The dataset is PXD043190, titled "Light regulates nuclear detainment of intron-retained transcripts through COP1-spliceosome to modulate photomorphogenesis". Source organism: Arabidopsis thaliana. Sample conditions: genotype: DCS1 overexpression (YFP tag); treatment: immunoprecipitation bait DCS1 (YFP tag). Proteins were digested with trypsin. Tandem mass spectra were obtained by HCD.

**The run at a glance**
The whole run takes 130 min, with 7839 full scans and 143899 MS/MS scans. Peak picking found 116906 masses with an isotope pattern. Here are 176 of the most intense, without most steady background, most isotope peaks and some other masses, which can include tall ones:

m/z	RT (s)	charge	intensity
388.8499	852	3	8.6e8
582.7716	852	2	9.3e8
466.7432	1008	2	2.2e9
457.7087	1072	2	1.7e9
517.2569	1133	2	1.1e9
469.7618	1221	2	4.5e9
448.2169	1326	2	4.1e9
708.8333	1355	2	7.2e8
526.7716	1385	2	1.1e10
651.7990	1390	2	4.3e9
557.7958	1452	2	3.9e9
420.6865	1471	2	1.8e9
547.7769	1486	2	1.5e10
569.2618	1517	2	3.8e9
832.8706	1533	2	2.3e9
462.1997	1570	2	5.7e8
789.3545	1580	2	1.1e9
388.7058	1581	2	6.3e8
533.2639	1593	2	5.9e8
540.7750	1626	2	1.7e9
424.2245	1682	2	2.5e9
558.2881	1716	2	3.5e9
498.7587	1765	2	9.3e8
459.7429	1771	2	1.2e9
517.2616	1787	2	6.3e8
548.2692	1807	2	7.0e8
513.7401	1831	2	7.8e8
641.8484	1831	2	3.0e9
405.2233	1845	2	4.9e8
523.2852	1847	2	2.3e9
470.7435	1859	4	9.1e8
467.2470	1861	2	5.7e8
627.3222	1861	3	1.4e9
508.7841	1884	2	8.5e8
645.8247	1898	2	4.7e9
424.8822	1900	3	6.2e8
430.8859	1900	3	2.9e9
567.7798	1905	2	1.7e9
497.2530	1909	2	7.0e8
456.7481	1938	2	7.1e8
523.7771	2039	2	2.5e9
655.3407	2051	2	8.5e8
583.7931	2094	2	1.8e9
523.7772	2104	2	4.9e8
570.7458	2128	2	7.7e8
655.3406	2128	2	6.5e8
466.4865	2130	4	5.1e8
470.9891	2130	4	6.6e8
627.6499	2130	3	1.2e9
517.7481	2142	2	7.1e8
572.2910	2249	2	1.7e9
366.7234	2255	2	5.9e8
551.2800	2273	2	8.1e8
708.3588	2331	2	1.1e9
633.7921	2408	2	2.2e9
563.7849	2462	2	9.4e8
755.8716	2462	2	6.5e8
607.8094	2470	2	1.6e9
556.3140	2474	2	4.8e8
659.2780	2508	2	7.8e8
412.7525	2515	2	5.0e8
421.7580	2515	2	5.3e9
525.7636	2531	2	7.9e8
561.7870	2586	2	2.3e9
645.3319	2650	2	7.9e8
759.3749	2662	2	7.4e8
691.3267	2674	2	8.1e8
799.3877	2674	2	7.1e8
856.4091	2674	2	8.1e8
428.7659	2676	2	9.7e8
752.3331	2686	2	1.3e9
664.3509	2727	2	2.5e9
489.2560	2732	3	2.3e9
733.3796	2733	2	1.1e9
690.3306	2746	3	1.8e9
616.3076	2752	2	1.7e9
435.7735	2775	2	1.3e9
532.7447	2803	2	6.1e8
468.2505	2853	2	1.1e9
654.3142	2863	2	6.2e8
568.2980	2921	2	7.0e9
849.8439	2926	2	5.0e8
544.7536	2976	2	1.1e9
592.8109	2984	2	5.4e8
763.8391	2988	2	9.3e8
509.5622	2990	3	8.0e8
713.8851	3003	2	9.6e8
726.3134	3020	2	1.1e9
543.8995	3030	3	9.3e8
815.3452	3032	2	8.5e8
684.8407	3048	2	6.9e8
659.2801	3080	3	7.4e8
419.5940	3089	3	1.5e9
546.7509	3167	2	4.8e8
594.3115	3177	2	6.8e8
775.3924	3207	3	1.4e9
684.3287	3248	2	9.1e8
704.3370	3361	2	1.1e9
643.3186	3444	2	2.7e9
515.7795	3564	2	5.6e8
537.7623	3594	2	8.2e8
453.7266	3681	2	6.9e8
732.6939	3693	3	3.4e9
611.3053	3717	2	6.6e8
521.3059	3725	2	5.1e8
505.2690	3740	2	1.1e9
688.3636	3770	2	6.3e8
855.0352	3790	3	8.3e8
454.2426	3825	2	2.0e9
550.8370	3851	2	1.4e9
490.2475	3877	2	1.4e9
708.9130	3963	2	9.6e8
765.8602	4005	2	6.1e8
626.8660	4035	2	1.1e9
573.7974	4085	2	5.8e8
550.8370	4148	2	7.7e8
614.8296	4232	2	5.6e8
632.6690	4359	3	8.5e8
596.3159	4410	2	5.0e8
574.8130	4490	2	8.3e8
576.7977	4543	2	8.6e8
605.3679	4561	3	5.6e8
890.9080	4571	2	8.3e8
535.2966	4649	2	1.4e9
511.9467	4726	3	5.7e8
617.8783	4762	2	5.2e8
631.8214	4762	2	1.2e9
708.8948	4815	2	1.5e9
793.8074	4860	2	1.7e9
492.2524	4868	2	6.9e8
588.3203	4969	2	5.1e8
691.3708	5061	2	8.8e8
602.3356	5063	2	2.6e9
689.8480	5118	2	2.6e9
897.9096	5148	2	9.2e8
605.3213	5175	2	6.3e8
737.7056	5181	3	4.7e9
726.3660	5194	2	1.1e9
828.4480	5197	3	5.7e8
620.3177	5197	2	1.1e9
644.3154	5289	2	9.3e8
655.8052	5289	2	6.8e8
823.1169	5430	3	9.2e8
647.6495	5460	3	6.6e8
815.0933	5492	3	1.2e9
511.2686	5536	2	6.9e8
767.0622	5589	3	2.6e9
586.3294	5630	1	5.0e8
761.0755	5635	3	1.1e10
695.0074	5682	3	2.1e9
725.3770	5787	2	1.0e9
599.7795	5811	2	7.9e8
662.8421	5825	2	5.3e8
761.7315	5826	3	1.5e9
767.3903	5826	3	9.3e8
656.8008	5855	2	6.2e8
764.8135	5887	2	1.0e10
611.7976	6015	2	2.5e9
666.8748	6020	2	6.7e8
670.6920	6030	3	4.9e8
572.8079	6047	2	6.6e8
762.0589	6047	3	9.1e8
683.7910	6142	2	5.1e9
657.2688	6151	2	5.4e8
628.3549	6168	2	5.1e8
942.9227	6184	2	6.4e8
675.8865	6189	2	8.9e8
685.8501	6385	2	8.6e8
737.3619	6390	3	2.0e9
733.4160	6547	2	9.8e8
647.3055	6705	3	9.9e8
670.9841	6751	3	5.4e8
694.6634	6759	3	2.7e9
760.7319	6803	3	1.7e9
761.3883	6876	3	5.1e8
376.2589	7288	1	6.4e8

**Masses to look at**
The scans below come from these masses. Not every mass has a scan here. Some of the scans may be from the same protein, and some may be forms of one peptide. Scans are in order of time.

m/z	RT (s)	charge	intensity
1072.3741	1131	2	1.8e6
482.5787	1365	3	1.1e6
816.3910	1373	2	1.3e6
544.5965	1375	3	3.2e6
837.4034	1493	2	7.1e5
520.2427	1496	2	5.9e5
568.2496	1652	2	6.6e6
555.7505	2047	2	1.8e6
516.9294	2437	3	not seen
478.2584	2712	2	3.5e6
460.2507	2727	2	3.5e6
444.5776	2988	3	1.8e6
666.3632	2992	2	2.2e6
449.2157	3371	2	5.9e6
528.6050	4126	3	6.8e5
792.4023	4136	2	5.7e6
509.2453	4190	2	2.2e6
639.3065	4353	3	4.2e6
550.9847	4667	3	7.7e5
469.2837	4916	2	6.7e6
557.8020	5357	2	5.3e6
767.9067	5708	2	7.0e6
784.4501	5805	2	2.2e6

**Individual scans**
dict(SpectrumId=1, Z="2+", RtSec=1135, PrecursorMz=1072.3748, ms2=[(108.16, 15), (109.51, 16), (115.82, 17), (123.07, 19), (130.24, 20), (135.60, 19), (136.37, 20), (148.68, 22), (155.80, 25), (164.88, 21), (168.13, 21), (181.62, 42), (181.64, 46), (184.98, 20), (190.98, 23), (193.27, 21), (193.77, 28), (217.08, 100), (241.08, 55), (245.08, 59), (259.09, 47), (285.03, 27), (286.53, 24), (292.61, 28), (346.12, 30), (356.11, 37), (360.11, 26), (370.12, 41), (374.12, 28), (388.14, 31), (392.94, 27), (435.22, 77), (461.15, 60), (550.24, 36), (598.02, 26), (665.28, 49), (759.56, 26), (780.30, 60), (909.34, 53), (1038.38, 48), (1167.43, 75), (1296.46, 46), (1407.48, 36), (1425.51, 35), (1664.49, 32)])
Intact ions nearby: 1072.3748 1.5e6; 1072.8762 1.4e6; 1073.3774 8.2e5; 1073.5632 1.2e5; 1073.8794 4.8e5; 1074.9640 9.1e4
Rank 1: TDEDEEEEEEEDDDSNSK, 99%
From: Protein TIC 56, chloroplastic (TIC56, Q7Y1W1)
Peak labels: b2 = 217.08, y4 = 435.22, y10 = 1167.43, b4 = 461.15, y7 = 780.30, internal DE = 245.08, internal EE-H2O = 241.08, y8 = 909.34, y6 = 665.28, y9 = 1038.38, internal EE = 259.09, y11 = 1296.46, internal EDE-H2O = 356.11, y12-H2O = 1407.48, y5 = 550.24, y12 = 1425.51, b3 = 346.12, internal EDE = 374.12

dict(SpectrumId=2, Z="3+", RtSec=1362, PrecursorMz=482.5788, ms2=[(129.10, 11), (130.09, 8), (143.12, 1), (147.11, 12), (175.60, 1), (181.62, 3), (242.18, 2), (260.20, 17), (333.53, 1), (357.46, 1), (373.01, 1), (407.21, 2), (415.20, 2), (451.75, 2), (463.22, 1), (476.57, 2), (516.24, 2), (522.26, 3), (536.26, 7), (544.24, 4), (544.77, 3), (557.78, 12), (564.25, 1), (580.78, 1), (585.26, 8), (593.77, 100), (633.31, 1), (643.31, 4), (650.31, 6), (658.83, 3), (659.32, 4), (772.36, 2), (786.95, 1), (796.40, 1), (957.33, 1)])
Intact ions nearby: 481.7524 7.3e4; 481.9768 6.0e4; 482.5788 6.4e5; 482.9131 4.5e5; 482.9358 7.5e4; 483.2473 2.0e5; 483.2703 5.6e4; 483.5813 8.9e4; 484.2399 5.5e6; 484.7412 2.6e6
Rank 1: REEELREEDLK, 99%
From: Protein TIC 56, chloroplastic (TIC56, Q7Y1W1)
Peak labels: b9++ = 593.77, y2 = 260.20, y1 = 147.11, y1-H2O = 129.10, y1-NH3 = 130.09, b9-NH3++ = 585.26, b8++ = 536.26, b10++ = 650.31, b4 = 544.24, b6++ = 407.21, prec-H2O+++ = 476.57, a4 = 516.24, y2-H2O = 242.18, y7++ = 451.75, b7-NH3++ = 463.22, b6-NH3 = 796.40, y5 = 633.31

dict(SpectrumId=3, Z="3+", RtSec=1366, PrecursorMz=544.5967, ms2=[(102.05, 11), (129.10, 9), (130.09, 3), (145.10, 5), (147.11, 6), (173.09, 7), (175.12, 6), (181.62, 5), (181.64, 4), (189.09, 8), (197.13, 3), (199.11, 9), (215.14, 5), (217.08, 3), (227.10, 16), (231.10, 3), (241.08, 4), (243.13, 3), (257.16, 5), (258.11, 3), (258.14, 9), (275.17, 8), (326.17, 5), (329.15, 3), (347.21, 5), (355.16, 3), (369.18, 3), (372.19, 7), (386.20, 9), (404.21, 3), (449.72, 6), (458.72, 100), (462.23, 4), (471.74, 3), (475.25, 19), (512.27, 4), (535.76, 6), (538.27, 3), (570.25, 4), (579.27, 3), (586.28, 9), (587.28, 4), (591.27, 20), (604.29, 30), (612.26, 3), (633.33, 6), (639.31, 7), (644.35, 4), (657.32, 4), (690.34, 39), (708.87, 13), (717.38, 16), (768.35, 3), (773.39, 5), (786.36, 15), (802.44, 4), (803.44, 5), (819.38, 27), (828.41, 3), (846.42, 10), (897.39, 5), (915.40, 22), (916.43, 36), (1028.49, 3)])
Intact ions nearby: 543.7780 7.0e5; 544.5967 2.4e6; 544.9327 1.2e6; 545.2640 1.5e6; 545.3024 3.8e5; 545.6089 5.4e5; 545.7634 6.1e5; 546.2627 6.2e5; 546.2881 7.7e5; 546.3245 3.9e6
Rank 1: KENPSTEEIEAEQK, 99%
From: Protein TIC 56, chloroplastic (TIC56, Q7Y1W1)
Peak labels: y5 = 604.29, b8 = 915.40, y4 = 475.25, y6 = 717.38, b7 = 786.36, Imm-E = 102.05, y7 = 846.42, y3-H2O = 386.20, b2 = 258.14, y1-H2O = 129.10, y5-H2O = 586.28, y2 = 275.17, b6-H2O = 639.31, b3 = 372.19, y1 = 147.11, y2-H2O = 257.16, b8-H2O = 897.39, b6 = 657.32, b9 = 1028.49, b3-NH3 = 355.16, y7-H2O = 828.41, y1-NH3 = 130.09, internal AEQ = 329.15, y3 = 404.21, b10++ = 579.27, b7-H2O = 768.35

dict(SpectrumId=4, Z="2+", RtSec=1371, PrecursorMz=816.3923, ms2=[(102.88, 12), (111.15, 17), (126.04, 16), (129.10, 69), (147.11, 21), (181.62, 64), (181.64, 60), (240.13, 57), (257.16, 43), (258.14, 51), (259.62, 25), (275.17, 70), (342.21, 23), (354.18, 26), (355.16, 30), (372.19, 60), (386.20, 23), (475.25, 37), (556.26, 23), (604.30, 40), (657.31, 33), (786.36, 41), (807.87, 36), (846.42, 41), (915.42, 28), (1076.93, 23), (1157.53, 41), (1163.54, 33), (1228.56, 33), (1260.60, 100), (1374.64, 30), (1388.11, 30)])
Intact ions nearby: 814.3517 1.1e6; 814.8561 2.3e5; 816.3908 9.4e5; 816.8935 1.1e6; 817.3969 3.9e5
Same neutral mass as scan 3, at another charge and at about the same time. Shared peaks include that scan's b6, b7, b8, y1, y2, y4, y5 and y7.
Rank 1: KENPSTEEIEAEQK, 99%
From: Protein TIC 56, chloroplastic (TIC56, Q7Y1W1)
Peak labels: y11 = 1260.60, y2 = 275.17, y1-H2O = 129.10, b3 = 372.19, b2-H2O = 240.13, b2 = 258.14, y2-H2O = 257.16, b7 = 786.36, b10 = 1157.53, y7 = 846.42, y5 = 604.30, y4 = 475.25, prec-NH3++ = 807.87, b6 = 657.31, y10 = 1163.54, b11 = 1228.56, y12 = 1374.64, b3-NH3 = 355.16, b8 = 915.42, b3-H2O = 354.18, y3-H2O = 386.20, y1 = 147.11

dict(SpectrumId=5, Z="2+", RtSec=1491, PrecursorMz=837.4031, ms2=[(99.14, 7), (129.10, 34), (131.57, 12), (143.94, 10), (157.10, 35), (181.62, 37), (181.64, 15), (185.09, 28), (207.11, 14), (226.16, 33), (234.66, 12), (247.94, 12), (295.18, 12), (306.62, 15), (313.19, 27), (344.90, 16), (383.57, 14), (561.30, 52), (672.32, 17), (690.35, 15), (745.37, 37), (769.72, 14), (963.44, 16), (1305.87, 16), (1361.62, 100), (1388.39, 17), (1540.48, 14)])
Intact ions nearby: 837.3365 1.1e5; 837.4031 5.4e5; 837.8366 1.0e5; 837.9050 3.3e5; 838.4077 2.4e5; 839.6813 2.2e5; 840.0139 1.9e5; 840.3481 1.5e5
Rank 1: SPKPETAGTDEPGPYK, 90%
From: Protein TIC 56, chloroplastic (TIC56, Q7Y1W1)
Peak labels: y13 = 1361.62, y5 = 561.30, y14++ = 745.37, a2 = 157.10, y1-H2O = 129.10, internal PK = 226.16, b2 = 185.09, b3 = 313.19, y9 = 963.44, y6 = 690.35, b3-H2O = 295.18

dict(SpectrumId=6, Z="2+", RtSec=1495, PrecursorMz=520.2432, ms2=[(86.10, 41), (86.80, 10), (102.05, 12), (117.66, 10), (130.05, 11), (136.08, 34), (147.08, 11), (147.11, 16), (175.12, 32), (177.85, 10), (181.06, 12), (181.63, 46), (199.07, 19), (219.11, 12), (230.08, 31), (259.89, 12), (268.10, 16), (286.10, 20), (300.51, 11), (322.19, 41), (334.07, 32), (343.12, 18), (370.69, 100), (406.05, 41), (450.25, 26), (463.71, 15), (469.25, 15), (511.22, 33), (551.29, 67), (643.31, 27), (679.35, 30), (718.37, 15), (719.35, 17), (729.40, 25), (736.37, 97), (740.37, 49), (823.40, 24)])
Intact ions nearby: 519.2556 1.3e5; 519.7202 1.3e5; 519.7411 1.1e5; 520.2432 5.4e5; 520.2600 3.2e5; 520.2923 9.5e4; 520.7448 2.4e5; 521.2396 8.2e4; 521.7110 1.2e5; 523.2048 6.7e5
Rank 1: (+42.01)-SSSGQTQFR, 99%
From: Polypyrimidine tract-binding protein homolog 1 (PTB, Q9MAC5)
Peak labels: y6 = 736.37, y4 = 551.29, y2 = 322.19, y1 = 175.12, y5 = 679.35, y3 = 450.25, y7 = 823.40, b3-H2O = 286.10, b2-H2O = 199.07, b4-H2O = 343.12, y6-NH3 = 719.35, y6-H2O = 718.37, a1 = 102.05, b1 = 130.05

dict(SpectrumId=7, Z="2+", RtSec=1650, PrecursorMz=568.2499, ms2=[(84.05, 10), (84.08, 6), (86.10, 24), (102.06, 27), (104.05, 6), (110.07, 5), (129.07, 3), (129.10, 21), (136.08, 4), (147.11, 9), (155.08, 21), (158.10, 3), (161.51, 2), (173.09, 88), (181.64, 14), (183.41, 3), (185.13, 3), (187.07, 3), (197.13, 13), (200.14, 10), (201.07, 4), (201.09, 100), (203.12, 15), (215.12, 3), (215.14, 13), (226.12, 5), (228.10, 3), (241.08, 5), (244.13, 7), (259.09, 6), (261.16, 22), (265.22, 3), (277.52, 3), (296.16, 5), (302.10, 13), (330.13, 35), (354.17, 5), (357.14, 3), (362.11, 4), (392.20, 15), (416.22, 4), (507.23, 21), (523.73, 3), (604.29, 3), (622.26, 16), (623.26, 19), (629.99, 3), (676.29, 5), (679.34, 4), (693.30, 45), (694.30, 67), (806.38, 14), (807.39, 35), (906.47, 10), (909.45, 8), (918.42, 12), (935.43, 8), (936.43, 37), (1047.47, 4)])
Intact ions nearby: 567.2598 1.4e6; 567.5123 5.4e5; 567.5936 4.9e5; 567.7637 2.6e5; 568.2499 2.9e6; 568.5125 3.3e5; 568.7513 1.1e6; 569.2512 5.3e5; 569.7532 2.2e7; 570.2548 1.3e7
Rank 1: AEEIADDMNK, 99%
From: Protein TIC 56, chloroplastic (TIC56, Q7Y1W1)
Peak labels: b2 = 201.09, a2 = 173.09, y6 = 693.30, b3 = 330.13, Imm-E = 102.06, Imm-L/I = 86.10, y2 = 261.16, y4 = 507.23, y1-H2O = 129.10, y5 = 622.26, y3 = 392.20, y7 = 806.38, internal ADD = 302.10, Imm-E-H2O = 84.05, y1 = 147.11, y8 = 935.43, y2-NH3 = 244.13, Imm-M = 104.05, Imm-K-NH3 = 84.08, internal EE = 259.09, internal DDM = 362.11, internal AD = 187.07, internal IA = 185.13

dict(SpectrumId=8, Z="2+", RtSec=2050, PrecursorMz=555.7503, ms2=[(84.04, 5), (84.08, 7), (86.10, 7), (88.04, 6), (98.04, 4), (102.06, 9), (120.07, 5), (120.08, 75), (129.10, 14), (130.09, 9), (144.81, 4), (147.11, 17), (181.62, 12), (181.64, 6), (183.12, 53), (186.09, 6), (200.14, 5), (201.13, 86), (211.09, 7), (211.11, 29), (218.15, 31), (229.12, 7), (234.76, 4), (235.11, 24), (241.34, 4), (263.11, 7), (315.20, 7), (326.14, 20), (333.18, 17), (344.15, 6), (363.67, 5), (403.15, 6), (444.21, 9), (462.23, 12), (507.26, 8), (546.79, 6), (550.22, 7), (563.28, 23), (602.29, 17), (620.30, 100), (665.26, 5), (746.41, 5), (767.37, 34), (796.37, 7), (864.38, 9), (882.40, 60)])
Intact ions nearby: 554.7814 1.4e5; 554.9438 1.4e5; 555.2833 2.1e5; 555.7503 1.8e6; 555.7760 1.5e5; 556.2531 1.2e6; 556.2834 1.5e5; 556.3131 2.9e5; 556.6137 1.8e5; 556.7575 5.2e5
Rank 1: EVDFGTEDAK, 99%
From: 10 kDa chaperonin 1, chloroplastic (CPN10-1, Q9M1C2)
Peak labels: y6 = 620.30, a2 = 201.13, Imm-F = 120.08, y8 = 882.40, y7 = 767.37, y2 = 218.15, b2-H2O = 211.11, internal DF-CO = 235.11, y5 = 563.28, b3-H2O = 326.14, y1 = 147.11, y6-H2O = 602.29, y3 = 333.18, y1-H2O = 129.10, y4 = 462.23, y4-H2O = 444.21, y1-NH3 = 130.09, a1 = 102.06, y8-H2O = 864.38, internal DF = 263.11, Imm-K-NH3 = 84.08, b2 = 229.12, b3 = 344.15, Imm-D = 88.04, internal GTED = 403.15, y2-H2O = 200.14, Imm-E-H2O = 84.04

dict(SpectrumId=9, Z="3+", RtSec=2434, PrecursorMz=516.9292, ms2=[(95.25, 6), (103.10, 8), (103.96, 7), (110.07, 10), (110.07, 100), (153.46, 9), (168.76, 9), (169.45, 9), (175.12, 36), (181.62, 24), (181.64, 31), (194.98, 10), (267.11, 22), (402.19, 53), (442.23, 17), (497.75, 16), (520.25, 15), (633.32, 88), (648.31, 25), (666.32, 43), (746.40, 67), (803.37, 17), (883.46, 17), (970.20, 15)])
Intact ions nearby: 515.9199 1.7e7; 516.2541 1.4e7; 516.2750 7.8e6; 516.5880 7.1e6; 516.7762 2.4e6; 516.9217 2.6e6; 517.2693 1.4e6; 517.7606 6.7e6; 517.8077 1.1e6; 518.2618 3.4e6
Rank 1: HEALSQHISELER, 90%
From: CRS1 / YhbY (CRM) domain-containing protein (EMB1865, Q9LS51)
Peak labels: Imm-H = 110.07, y5 = 633.32, y6 = 746.40, b7++ = 402.19, b6 = 666.32, y1 = 175.12, b6-H2O = 648.31, b2 = 267.11, y7++ = 442.23, b7 = 803.37, y7 = 883.46, y8-NH3++ = 497.75, b5-H2O = 520.25

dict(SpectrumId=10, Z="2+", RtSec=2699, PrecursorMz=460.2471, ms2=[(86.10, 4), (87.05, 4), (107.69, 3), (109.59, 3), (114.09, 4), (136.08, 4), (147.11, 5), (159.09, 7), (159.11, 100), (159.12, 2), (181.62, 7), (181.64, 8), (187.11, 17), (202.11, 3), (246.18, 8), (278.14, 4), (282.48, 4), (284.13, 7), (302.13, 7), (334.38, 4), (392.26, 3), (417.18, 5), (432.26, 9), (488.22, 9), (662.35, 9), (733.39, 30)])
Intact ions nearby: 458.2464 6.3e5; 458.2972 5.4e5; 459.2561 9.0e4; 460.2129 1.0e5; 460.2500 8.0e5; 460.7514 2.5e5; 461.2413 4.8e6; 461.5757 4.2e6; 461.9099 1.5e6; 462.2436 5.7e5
Rank 1: SVATEWVK, 98%
From: Iron-sulfur cluster assembly protein 1 (ISU1, O49627) (or a close relative)
Peak labels: a2 = 159.11, y6 = 733.39, b2 = 187.11, y5 = 662.35, y3 = 432.26, internal ATEW = 488.22, y2 = 246.18, internal ATE-H2O = 284.13, internal ATE = 302.13, Imm-W = 159.09, internal TEW = 417.18, y1 = 147.11

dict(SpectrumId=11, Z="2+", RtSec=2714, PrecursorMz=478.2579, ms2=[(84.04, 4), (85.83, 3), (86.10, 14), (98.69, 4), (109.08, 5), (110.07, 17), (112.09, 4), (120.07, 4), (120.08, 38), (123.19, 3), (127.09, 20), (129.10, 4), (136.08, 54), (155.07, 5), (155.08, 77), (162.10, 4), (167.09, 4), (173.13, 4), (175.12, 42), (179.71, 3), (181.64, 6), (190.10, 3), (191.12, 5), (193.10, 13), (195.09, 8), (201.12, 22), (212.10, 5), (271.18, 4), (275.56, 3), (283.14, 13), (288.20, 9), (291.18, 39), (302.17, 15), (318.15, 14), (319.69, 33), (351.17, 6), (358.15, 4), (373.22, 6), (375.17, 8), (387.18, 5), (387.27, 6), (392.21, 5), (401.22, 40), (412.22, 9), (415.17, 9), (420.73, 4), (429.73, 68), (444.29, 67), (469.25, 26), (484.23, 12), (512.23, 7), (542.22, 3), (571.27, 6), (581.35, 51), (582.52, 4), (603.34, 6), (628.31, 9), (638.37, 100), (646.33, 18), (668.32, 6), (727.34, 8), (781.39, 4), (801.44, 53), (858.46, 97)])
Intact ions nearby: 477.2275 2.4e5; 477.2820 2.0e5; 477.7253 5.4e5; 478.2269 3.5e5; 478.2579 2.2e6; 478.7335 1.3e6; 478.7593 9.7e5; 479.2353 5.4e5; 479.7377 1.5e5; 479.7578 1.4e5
Rank 1: PGYGHGVLR, 99%
From: Citrate synthase 4, mitochondrial (CSY4, P20115) (or a close relative)
Peak labels: y6 = 638.37, y8 = 858.46, b2 = 155.08, y8++ = 429.73, y4 = 444.29, Imm-Y = 136.08, y7 = 801.44, y5 = 581.35, y1 = 175.12, y7++ = 401.22, y5++ = 291.18, y6++ = 319.69, prec-H2O++ = 469.25, a2 = 127.09, Imm-H = 110.07, b3 = 318.15, Imm-L/I = 86.10, a5 = 484.23, y2 = 288.20, internal GYGH = 415.17, internal GH = 195.09, b4 = 375.17, b5 = 512.23, internal GHGV = 351.17, y3 = 387.27, b7 = 668.32, y2-NH3 = 271.18, b8 = 781.39, internal YGH = 358.15, Imm-R-NH3 = 112.09, internal GH-CO = 167.09

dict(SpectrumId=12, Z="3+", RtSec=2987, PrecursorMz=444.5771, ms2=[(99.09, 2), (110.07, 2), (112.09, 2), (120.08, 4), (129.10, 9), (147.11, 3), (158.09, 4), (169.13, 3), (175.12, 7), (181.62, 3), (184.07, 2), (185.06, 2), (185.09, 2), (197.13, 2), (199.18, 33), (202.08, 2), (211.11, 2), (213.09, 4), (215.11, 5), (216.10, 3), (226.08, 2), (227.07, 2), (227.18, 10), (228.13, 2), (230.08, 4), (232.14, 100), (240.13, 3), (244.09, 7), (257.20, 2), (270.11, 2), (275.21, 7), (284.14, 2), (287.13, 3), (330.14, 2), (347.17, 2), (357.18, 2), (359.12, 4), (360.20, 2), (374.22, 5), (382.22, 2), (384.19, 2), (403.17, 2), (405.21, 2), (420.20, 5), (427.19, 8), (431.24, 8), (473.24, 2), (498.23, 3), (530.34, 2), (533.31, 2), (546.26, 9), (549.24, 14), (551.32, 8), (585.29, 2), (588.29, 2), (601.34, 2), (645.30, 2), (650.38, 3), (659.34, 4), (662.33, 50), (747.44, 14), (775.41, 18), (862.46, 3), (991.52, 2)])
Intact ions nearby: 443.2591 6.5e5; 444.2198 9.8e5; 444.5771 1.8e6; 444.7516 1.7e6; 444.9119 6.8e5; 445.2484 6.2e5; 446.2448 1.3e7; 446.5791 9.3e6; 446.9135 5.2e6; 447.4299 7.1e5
Rank 1: LLNEDPVFEKK, 50% / ILNEDPVFEKK, 50%
From: Protein TIC 56, chloroplastic (TIC56, Q7Y1W1)
Peak labels, taking the likeliest candidate: a2 = 199.18, y6 = 747.44, b2 = 227.18, y1-H2O = 129.10, y4 = 551.32, y2 = 275.21, y6++ = 374.22, Imm-F = 120.08, internal NED = 359.12, y5 = 650.38, y7 = 862.46, y1 = 147.11, internal LNE = 357.18, internal PVFE = 473.24, b5 = 585.29, y2-H2O = 257.20, internal PVFEK = 601.34, y4-H2O = 533.31, y8 = 991.52, internal FEK = 405.21

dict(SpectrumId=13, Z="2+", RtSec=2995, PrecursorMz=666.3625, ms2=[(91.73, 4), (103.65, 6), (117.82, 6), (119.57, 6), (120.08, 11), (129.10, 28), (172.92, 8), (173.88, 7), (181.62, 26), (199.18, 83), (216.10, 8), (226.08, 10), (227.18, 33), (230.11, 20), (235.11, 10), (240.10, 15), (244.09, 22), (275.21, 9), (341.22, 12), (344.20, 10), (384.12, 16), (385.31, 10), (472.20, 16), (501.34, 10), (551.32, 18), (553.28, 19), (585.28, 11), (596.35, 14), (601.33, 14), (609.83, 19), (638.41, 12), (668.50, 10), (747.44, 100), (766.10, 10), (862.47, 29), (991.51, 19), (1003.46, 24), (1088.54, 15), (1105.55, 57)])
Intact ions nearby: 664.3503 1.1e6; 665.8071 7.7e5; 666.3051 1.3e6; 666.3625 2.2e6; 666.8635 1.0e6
Rank 1: LLNEDPVFEKK, 50% / ILNEDPVFEKK, 50%
From: Protein TIC 56, chloroplastic (TIC56, Q7Y1W1)
Peak labels, taking the likeliest candidate: y6 = 747.44, a2 = 199.18, y9 = 1105.55, b2 = 227.18, y7 = 862.47, y1-H2O = 129.10, internal NE = 244.09, y10++ = 609.83, y9++ = 553.28, y8 = 991.51, y4 = 551.32, internal LNED = 472.20, y9-NH3 = 1088.54, internal PVFEK = 601.33, b3 = 341.22, b5 = 585.28, Imm-F = 120.08, internal NE-H2O = 226.08, internal PVF = 344.20, y2 = 275.21, internal NE-CO = 216.10

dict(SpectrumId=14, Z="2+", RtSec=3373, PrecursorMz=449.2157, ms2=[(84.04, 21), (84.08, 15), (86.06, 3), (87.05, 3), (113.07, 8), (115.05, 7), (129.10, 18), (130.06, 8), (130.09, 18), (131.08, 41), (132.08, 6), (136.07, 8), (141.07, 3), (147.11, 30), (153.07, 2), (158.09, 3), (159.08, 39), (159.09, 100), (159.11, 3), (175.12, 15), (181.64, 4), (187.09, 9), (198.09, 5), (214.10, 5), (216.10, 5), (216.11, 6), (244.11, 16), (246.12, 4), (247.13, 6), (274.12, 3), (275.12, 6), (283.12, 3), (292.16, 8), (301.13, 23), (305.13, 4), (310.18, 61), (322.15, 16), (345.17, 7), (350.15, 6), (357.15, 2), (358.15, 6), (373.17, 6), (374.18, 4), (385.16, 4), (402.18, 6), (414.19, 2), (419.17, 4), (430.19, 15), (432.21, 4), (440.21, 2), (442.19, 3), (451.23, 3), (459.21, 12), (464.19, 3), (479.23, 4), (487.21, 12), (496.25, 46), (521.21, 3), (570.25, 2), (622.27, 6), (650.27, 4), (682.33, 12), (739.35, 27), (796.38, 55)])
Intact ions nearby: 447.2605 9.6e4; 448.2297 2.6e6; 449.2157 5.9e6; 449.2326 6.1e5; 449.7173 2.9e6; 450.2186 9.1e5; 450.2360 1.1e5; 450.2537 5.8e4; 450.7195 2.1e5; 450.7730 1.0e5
Rank 1: TGGWWYK, 99%
From: Protein TIC 56, chloroplastic (TIC56, Q7Y1W1)
Peak labels: Imm-W = 159.09, y2 = 310.18, y6 = 796.38, y3 = 496.25, a2 = 131.08, b2 = 159.08, y1 = 147.11, y5 = 739.35, internal GGW = 301.13, y1-H2O = 129.10, y1-NH3 = 130.09, internal GW = 244.11, internal WY-CO = 322.15, internal GWW = 430.19, Imm-K-NH3 = 84.08, y4 = 682.33, internal GGWW = 487.21, Imm-Y = 136.07, y2-H2O = 292.16, internal GG = 115.05, internal WW-CO = 345.17, internal WY = 350.15, b4 = 402.18, internal GW-CO = 216.11, internal WW = 373.17, b3-H2O = 198.09, b3 = 216.10, a4 = 374.18, y3-NH3 = 479.23, b2-H2O = 141.07, internal GG-CO = 87.05, prec-H2O++ = 440.21

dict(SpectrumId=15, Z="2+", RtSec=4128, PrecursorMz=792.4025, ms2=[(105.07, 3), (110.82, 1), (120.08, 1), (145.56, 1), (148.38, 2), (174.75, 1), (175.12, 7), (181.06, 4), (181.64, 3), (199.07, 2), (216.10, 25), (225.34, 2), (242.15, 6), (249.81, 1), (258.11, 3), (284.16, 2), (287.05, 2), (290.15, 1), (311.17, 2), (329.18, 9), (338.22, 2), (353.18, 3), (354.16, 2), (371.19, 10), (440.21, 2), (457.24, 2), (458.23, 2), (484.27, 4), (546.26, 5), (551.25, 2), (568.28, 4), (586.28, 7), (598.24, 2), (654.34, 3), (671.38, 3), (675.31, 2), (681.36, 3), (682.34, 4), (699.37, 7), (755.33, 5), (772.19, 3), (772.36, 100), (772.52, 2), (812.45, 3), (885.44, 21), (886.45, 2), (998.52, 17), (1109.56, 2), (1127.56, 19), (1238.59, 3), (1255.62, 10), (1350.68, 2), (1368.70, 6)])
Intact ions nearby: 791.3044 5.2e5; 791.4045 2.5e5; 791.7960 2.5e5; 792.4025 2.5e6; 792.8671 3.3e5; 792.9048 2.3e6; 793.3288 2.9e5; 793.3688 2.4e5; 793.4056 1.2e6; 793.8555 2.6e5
Rank 1: SQLQELIPEQQDR, 99%
From: Citrate synthase 4, mitochondrial (CSY4, P20115)
Peak labels: y6 = 772.36, b2 = 216.10, y7 = 885.44, y9 = 1127.56, y8 = 998.52, internal LQE = 371.19, y10 = 1255.62, b3 = 329.18, y1 = 175.12, b6 = 699.37, b5 = 586.28, y11 = 1368.70, internal QL = 242.15, y4 = 546.26, y6-NH3 = 755.33, b6-NH3 = 682.34, internal LQEL = 484.27, b5-H2O = 568.28, b6-H2O = 681.36, y10-NH3 = 1238.59, b7 = 812.45, internal LQE-H2O = 353.18, internal QE = 258.11, b4-NH3 = 440.21, b2-NH3 = 199.07, internal PEQQD = 598.24, y11-H2O = 1350.68, b4 = 457.24, y9-H2O = 1109.56, b3-H2O = 311.17, y2 = 290.15

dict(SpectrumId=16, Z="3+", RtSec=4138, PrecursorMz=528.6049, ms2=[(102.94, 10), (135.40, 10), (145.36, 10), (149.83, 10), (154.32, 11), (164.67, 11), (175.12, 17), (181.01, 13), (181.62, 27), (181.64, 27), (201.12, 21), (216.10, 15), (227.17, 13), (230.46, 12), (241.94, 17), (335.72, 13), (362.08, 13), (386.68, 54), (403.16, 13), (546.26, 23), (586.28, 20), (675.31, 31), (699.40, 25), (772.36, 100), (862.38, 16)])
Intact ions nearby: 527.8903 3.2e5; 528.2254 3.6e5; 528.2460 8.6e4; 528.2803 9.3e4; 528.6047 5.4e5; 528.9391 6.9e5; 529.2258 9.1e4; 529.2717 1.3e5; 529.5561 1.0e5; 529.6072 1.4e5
The same neutral mass as scan 15, at another charge and at about the same time. The peaks in common include scan 15's b2, b5, y1, y4 and y6.
Rank 1: SQLQELIPEQQDR, 99%
From: Citrate synthase 4, mitochondrial (CSY4, P20115)
Peak labels: y6 = 772.36, y6++ = 386.68, y5 = 675.31, y4 = 546.26, b5 = 586.28, y1 = 175.12, b2 = 216.10

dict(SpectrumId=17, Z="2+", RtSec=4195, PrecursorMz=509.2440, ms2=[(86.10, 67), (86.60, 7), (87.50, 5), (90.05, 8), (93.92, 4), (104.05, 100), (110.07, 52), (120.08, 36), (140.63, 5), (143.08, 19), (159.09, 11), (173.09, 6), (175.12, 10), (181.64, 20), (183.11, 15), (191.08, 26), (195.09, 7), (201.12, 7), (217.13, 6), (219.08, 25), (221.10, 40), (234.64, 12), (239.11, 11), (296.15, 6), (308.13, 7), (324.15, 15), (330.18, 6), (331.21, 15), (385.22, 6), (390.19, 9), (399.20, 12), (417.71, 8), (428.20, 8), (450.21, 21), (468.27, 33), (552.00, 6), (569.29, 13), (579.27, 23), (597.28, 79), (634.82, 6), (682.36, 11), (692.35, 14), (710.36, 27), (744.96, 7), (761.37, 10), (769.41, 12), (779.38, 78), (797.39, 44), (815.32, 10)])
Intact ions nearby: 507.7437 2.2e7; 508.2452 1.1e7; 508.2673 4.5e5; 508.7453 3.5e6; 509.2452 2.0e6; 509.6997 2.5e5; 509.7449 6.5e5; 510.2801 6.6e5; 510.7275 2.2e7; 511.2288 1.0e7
Rank 1: HTGPGFLSMA, 99%
From: Peptidyl-prolyl cis-trans isomerase CYP20-1 (CYP20-1, Q9SP02) (or a close relative)
Peak labels: Imm-M = 104.05, b6 = 597.28, y8 = 779.38, Imm-L/I = 86.10, Imm-H = 110.07, b8 = 797.39, y2 = 221.10, Imm-F = 120.08, b7 = 710.36, internal SM-CO = 191.08, internal SM = 219.08, b6-H2O = 579.27, b5 = 450.21, internal LS-H2O = 183.11, b7-H2O = 692.35, a6 = 569.29, b8++ = 399.20, b2 = 239.11, b8-H2O++ = 390.19, y1 = 90.05, internal LS = 201.12, y3 = 308.13

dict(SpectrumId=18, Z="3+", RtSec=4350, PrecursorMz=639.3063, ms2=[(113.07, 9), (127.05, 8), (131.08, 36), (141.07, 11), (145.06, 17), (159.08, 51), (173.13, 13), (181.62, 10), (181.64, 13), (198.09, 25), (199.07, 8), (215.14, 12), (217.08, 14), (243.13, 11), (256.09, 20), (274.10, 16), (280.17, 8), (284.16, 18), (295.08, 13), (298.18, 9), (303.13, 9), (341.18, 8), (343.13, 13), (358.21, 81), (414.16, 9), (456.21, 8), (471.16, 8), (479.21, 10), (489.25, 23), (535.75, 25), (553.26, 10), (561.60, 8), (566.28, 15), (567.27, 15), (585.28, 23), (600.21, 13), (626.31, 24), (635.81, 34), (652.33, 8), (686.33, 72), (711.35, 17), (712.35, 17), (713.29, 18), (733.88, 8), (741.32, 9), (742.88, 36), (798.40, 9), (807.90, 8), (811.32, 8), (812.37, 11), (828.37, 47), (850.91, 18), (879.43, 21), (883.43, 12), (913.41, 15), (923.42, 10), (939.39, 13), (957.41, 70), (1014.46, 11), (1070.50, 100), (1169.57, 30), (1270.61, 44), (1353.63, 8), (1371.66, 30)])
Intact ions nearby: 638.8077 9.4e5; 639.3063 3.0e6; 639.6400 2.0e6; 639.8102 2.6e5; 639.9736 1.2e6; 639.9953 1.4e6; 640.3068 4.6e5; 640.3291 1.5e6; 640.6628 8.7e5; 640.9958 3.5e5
Rank 1: ASGSELTTVLESDHMPNK, 99%
From: Protein TIC 56, chloroplastic (TIC56, Q7Y1W1)
Peak labels: y9 = 1070.50, y3 = 358.21, y12++ = 686.33, y8 = 957.41, b2 = 159.08, y7 = 828.37, y11 = 1270.61, y13++ = 742.88, y2++ = 131.08, y11++ = 635.81, y12 = 1371.66, y10 = 1169.57, b3-H2O = 198.09, y9++ = 535.75, y5 = 626.31, y10++ = 585.28, y4 = 489.25, y16++ = 879.43, internal GSE-H2O = 256.09, y15++ = 850.91, internal SG = 145.06, internal GSE = 274.10, internal SE = 217.08, internal LT = 215.14, b2-H2O = 141.07, internal EL = 243.13, y8++ = 479.21, b4 = 303.13, y14-H2O++ = 798.40, b5-H2O = 414.16, internal SE-H2O = 199.07, y3-NH3 = 341.18, internal SG-H2O = 127.05

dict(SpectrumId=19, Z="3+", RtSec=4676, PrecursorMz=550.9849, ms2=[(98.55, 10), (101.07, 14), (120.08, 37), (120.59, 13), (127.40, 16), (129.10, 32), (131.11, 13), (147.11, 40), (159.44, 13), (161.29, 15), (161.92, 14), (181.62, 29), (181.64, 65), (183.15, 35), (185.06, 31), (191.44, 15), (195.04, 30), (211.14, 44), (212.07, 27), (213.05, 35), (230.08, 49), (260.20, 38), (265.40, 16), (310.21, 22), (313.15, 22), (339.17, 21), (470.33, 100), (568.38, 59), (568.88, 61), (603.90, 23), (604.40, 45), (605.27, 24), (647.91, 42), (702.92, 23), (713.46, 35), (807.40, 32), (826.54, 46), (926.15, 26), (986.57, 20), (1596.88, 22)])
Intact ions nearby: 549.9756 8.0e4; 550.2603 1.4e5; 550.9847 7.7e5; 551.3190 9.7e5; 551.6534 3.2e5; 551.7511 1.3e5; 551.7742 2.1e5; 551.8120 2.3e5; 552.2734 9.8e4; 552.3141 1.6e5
Rank 1: DNQSAPLVIKDPIIK, 99%
From: CRS1 / YhbY (CRM) domain-containing protein (EMB1865, Q9LS51)
Peak labels: y4 = 470.33, y10++ M+1 = 568.88, y10++ = 568.38, b2 = 230.08, y7 = 826.54, internal PL = 211.14, y1 = 147.11, y2 = 260.20, b2-NH3 = 213.05, y6 = 713.46, internal PL-CO = 183.15, b8-H2O = 807.40, y1-H2O = 129.10, b2-H2O = 212.07, y13-NH3++ = 702.92, y11++ = 603.90, internal PLV = 310.21, Imm-Q = 101.07

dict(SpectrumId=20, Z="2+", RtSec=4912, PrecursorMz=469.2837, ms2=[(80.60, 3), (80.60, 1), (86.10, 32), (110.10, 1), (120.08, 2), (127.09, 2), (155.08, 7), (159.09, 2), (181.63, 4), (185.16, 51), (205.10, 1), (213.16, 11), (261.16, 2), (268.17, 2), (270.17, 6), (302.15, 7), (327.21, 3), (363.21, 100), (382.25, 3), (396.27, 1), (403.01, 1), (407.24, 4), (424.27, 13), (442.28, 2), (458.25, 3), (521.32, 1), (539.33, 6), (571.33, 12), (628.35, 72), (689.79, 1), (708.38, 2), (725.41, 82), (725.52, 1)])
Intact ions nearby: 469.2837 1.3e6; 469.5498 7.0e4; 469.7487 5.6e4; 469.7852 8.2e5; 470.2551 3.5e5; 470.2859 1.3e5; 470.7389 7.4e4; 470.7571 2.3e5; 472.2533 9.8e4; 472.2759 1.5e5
Rank 1: VIPGLRPW, 99%
From: Protein TIC 56, chloroplastic (TIC56, Q7Y1W1)
Peak labels: y6++ = 363.21, y6 = 725.41, y5 = 628.35, a2 = 185.16, Imm-L/I = 86.10, internal PGLR = 424.27, y4 = 571.33, b2 = 213.16, internal PG = 155.08, y2 = 302.15, y3 = 458.25, internal GLR = 327.21, internal PG-CO = 127.09, internal IPG = 268.17, Imm-W = 159.09, y6-NH3 = 708.38, y1 = 205.10, internal PGLRP = 521.32

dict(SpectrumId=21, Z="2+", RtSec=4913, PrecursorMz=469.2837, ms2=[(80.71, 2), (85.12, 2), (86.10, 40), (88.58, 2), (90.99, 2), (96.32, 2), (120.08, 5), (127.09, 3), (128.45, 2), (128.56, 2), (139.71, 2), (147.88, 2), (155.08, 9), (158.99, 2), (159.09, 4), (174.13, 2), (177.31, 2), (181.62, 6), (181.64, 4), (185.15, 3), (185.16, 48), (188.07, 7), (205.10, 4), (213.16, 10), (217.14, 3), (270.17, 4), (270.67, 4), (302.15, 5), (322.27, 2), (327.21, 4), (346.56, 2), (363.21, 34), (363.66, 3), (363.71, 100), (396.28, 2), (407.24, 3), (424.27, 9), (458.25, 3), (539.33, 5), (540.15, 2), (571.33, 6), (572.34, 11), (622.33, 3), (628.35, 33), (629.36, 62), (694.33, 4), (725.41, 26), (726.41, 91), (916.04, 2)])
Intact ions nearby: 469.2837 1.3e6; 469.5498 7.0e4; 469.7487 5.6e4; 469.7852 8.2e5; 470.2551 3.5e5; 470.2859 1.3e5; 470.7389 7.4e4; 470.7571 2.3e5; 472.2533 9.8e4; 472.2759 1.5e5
Same precursor as scan 20 and at about the same time. Shared peaks include scan 20's b2, y1, y2, y3, y4, y5, y6 and y6++.
Rank 1: VIPGLRPW, 99%
From: Protein TIC 56, chloroplastic (TIC56, Q7Y1W1)
Peak labels: a2 = 185.16, Imm-L/I = 86.10, y6++ = 363.21, y5 = 628.35, y6 = 725.41, b2 = 213.16, internal PGLR = 424.27, y4 = 571.33, y2 = 302.15, Imm-W = 159.09, y1 = 205.10, internal GLR = 327.21, y3 = 458.25

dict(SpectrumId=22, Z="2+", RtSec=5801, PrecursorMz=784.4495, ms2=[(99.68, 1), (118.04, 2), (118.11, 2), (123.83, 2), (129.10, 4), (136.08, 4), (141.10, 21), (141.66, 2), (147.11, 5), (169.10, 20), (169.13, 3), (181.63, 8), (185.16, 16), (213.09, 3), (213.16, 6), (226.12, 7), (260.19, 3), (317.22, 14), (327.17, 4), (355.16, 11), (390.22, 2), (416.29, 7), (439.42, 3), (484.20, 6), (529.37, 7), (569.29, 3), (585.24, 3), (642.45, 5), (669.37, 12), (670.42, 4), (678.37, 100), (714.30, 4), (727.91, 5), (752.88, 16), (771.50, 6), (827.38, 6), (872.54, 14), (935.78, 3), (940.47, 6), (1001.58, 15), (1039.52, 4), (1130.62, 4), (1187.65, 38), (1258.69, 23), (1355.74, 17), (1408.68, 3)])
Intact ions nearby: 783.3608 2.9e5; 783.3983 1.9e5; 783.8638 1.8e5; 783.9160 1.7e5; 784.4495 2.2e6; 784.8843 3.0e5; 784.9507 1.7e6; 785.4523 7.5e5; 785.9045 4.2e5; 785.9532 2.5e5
Rank 1: LVPAGEETELLVGLK, 99%
From: Translocon-associated protein subunit alpha (At2g21160, P45434)
Peak labels: y13++ = 678.37, y11 = 1187.65, y12 = 1258.69, internal PA-CO = 141.10, internal PA = 169.10, y13 = 1355.74, a2 = 185.16, y9 = 1001.58, y8 = 872.54, y3 = 317.22, y13-H2O++ = 669.37, internal PAGE = 355.16, internal PAG = 226.12, y4 = 416.29, y5 = 529.37, internal PAGEE = 484.20, b2 = 213.16, y7 = 771.50, y6 = 642.45, y14++ = 727.91, y1 = 147.11, b10 = 1039.52, y10 = 1130.62, y1-H2O = 129.10, y2 = 260.19

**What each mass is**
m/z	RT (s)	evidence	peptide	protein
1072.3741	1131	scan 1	TDEDEEEEEEEDDDSNSK	TIC56
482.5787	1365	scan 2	REEELREEDLK	TIC56
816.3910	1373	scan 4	KENPSTEEIEAEQK	TIC56
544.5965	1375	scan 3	KENPSTEEIEAEQK	TIC56
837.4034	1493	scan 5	SPKPETAGTDEPGPYK	TIC56
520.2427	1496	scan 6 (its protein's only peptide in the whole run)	(+42.01)-SSSGQTQFR	PTB (rests on one peptide)
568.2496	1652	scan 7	AEEIADDMNK	TIC56
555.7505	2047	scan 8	EVDFGTEDAK	CPN10-1
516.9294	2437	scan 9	HEALSQHISELER	CRS1 / YhbY (CRM) domain-containing protein (Q9LS51)
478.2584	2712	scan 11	PGYGHGVLR	CSY4 (or a close relative)
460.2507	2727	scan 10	SVATEWVK	ISU1 (or a close relative)
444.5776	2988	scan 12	LLNEDPVFEKK (I or L uncertain)	TIC56
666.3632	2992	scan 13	LLNEDPVFEKK (I or L uncertain)	TIC56
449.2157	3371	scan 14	TGGWWYK	TIC56
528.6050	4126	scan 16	SQLQELIPEQQDR	CSY4
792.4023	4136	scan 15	SQLQELIPEQQDR	CSY4
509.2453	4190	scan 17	HTGPGFLSMA	CYP20-1 (or a close relative)
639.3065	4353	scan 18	ASGSELTTVLESDHMPNK	TIC56
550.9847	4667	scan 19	DNQSAPLVIKDPIIK	CRS1 / YhbY (CRM) domain-containing protein (Q9LS51)
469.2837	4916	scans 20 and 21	VIPGLRPW	TIC56
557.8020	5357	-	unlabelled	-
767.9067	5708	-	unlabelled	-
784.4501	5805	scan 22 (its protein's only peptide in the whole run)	LVPAGEETELLVGLK	At2g21160 (rests on one peptide)

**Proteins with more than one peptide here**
- Scans 1, 2, 3, 4, 5, 7, 12, 13, 14, 18, 20 and 21: 9 peptides of Protein TIC 56, chloroplastic (TIC56, Q7Y1W1). These scans cover residues 53-68, 93-116, 133-142, 236-242, 368-385, 398-405, 492-502 and 508-525 of its 527 residues.
- Scans 9 and 19: 2 peptides of CRS1 / YhbY (CRM) domain-containing protein (EMB1865, Q9LS51). These scans cover residues 364-378 and 771-783 of its 848 residues.
- Scans 11, 15 and 16: 2 peptides of Citrate synthase 4, mitochondrial (CSY4, P20115). These scans cover residues 43-55 and 350-358 of its 474 residues. 1 of the peptides could also come from a close relative.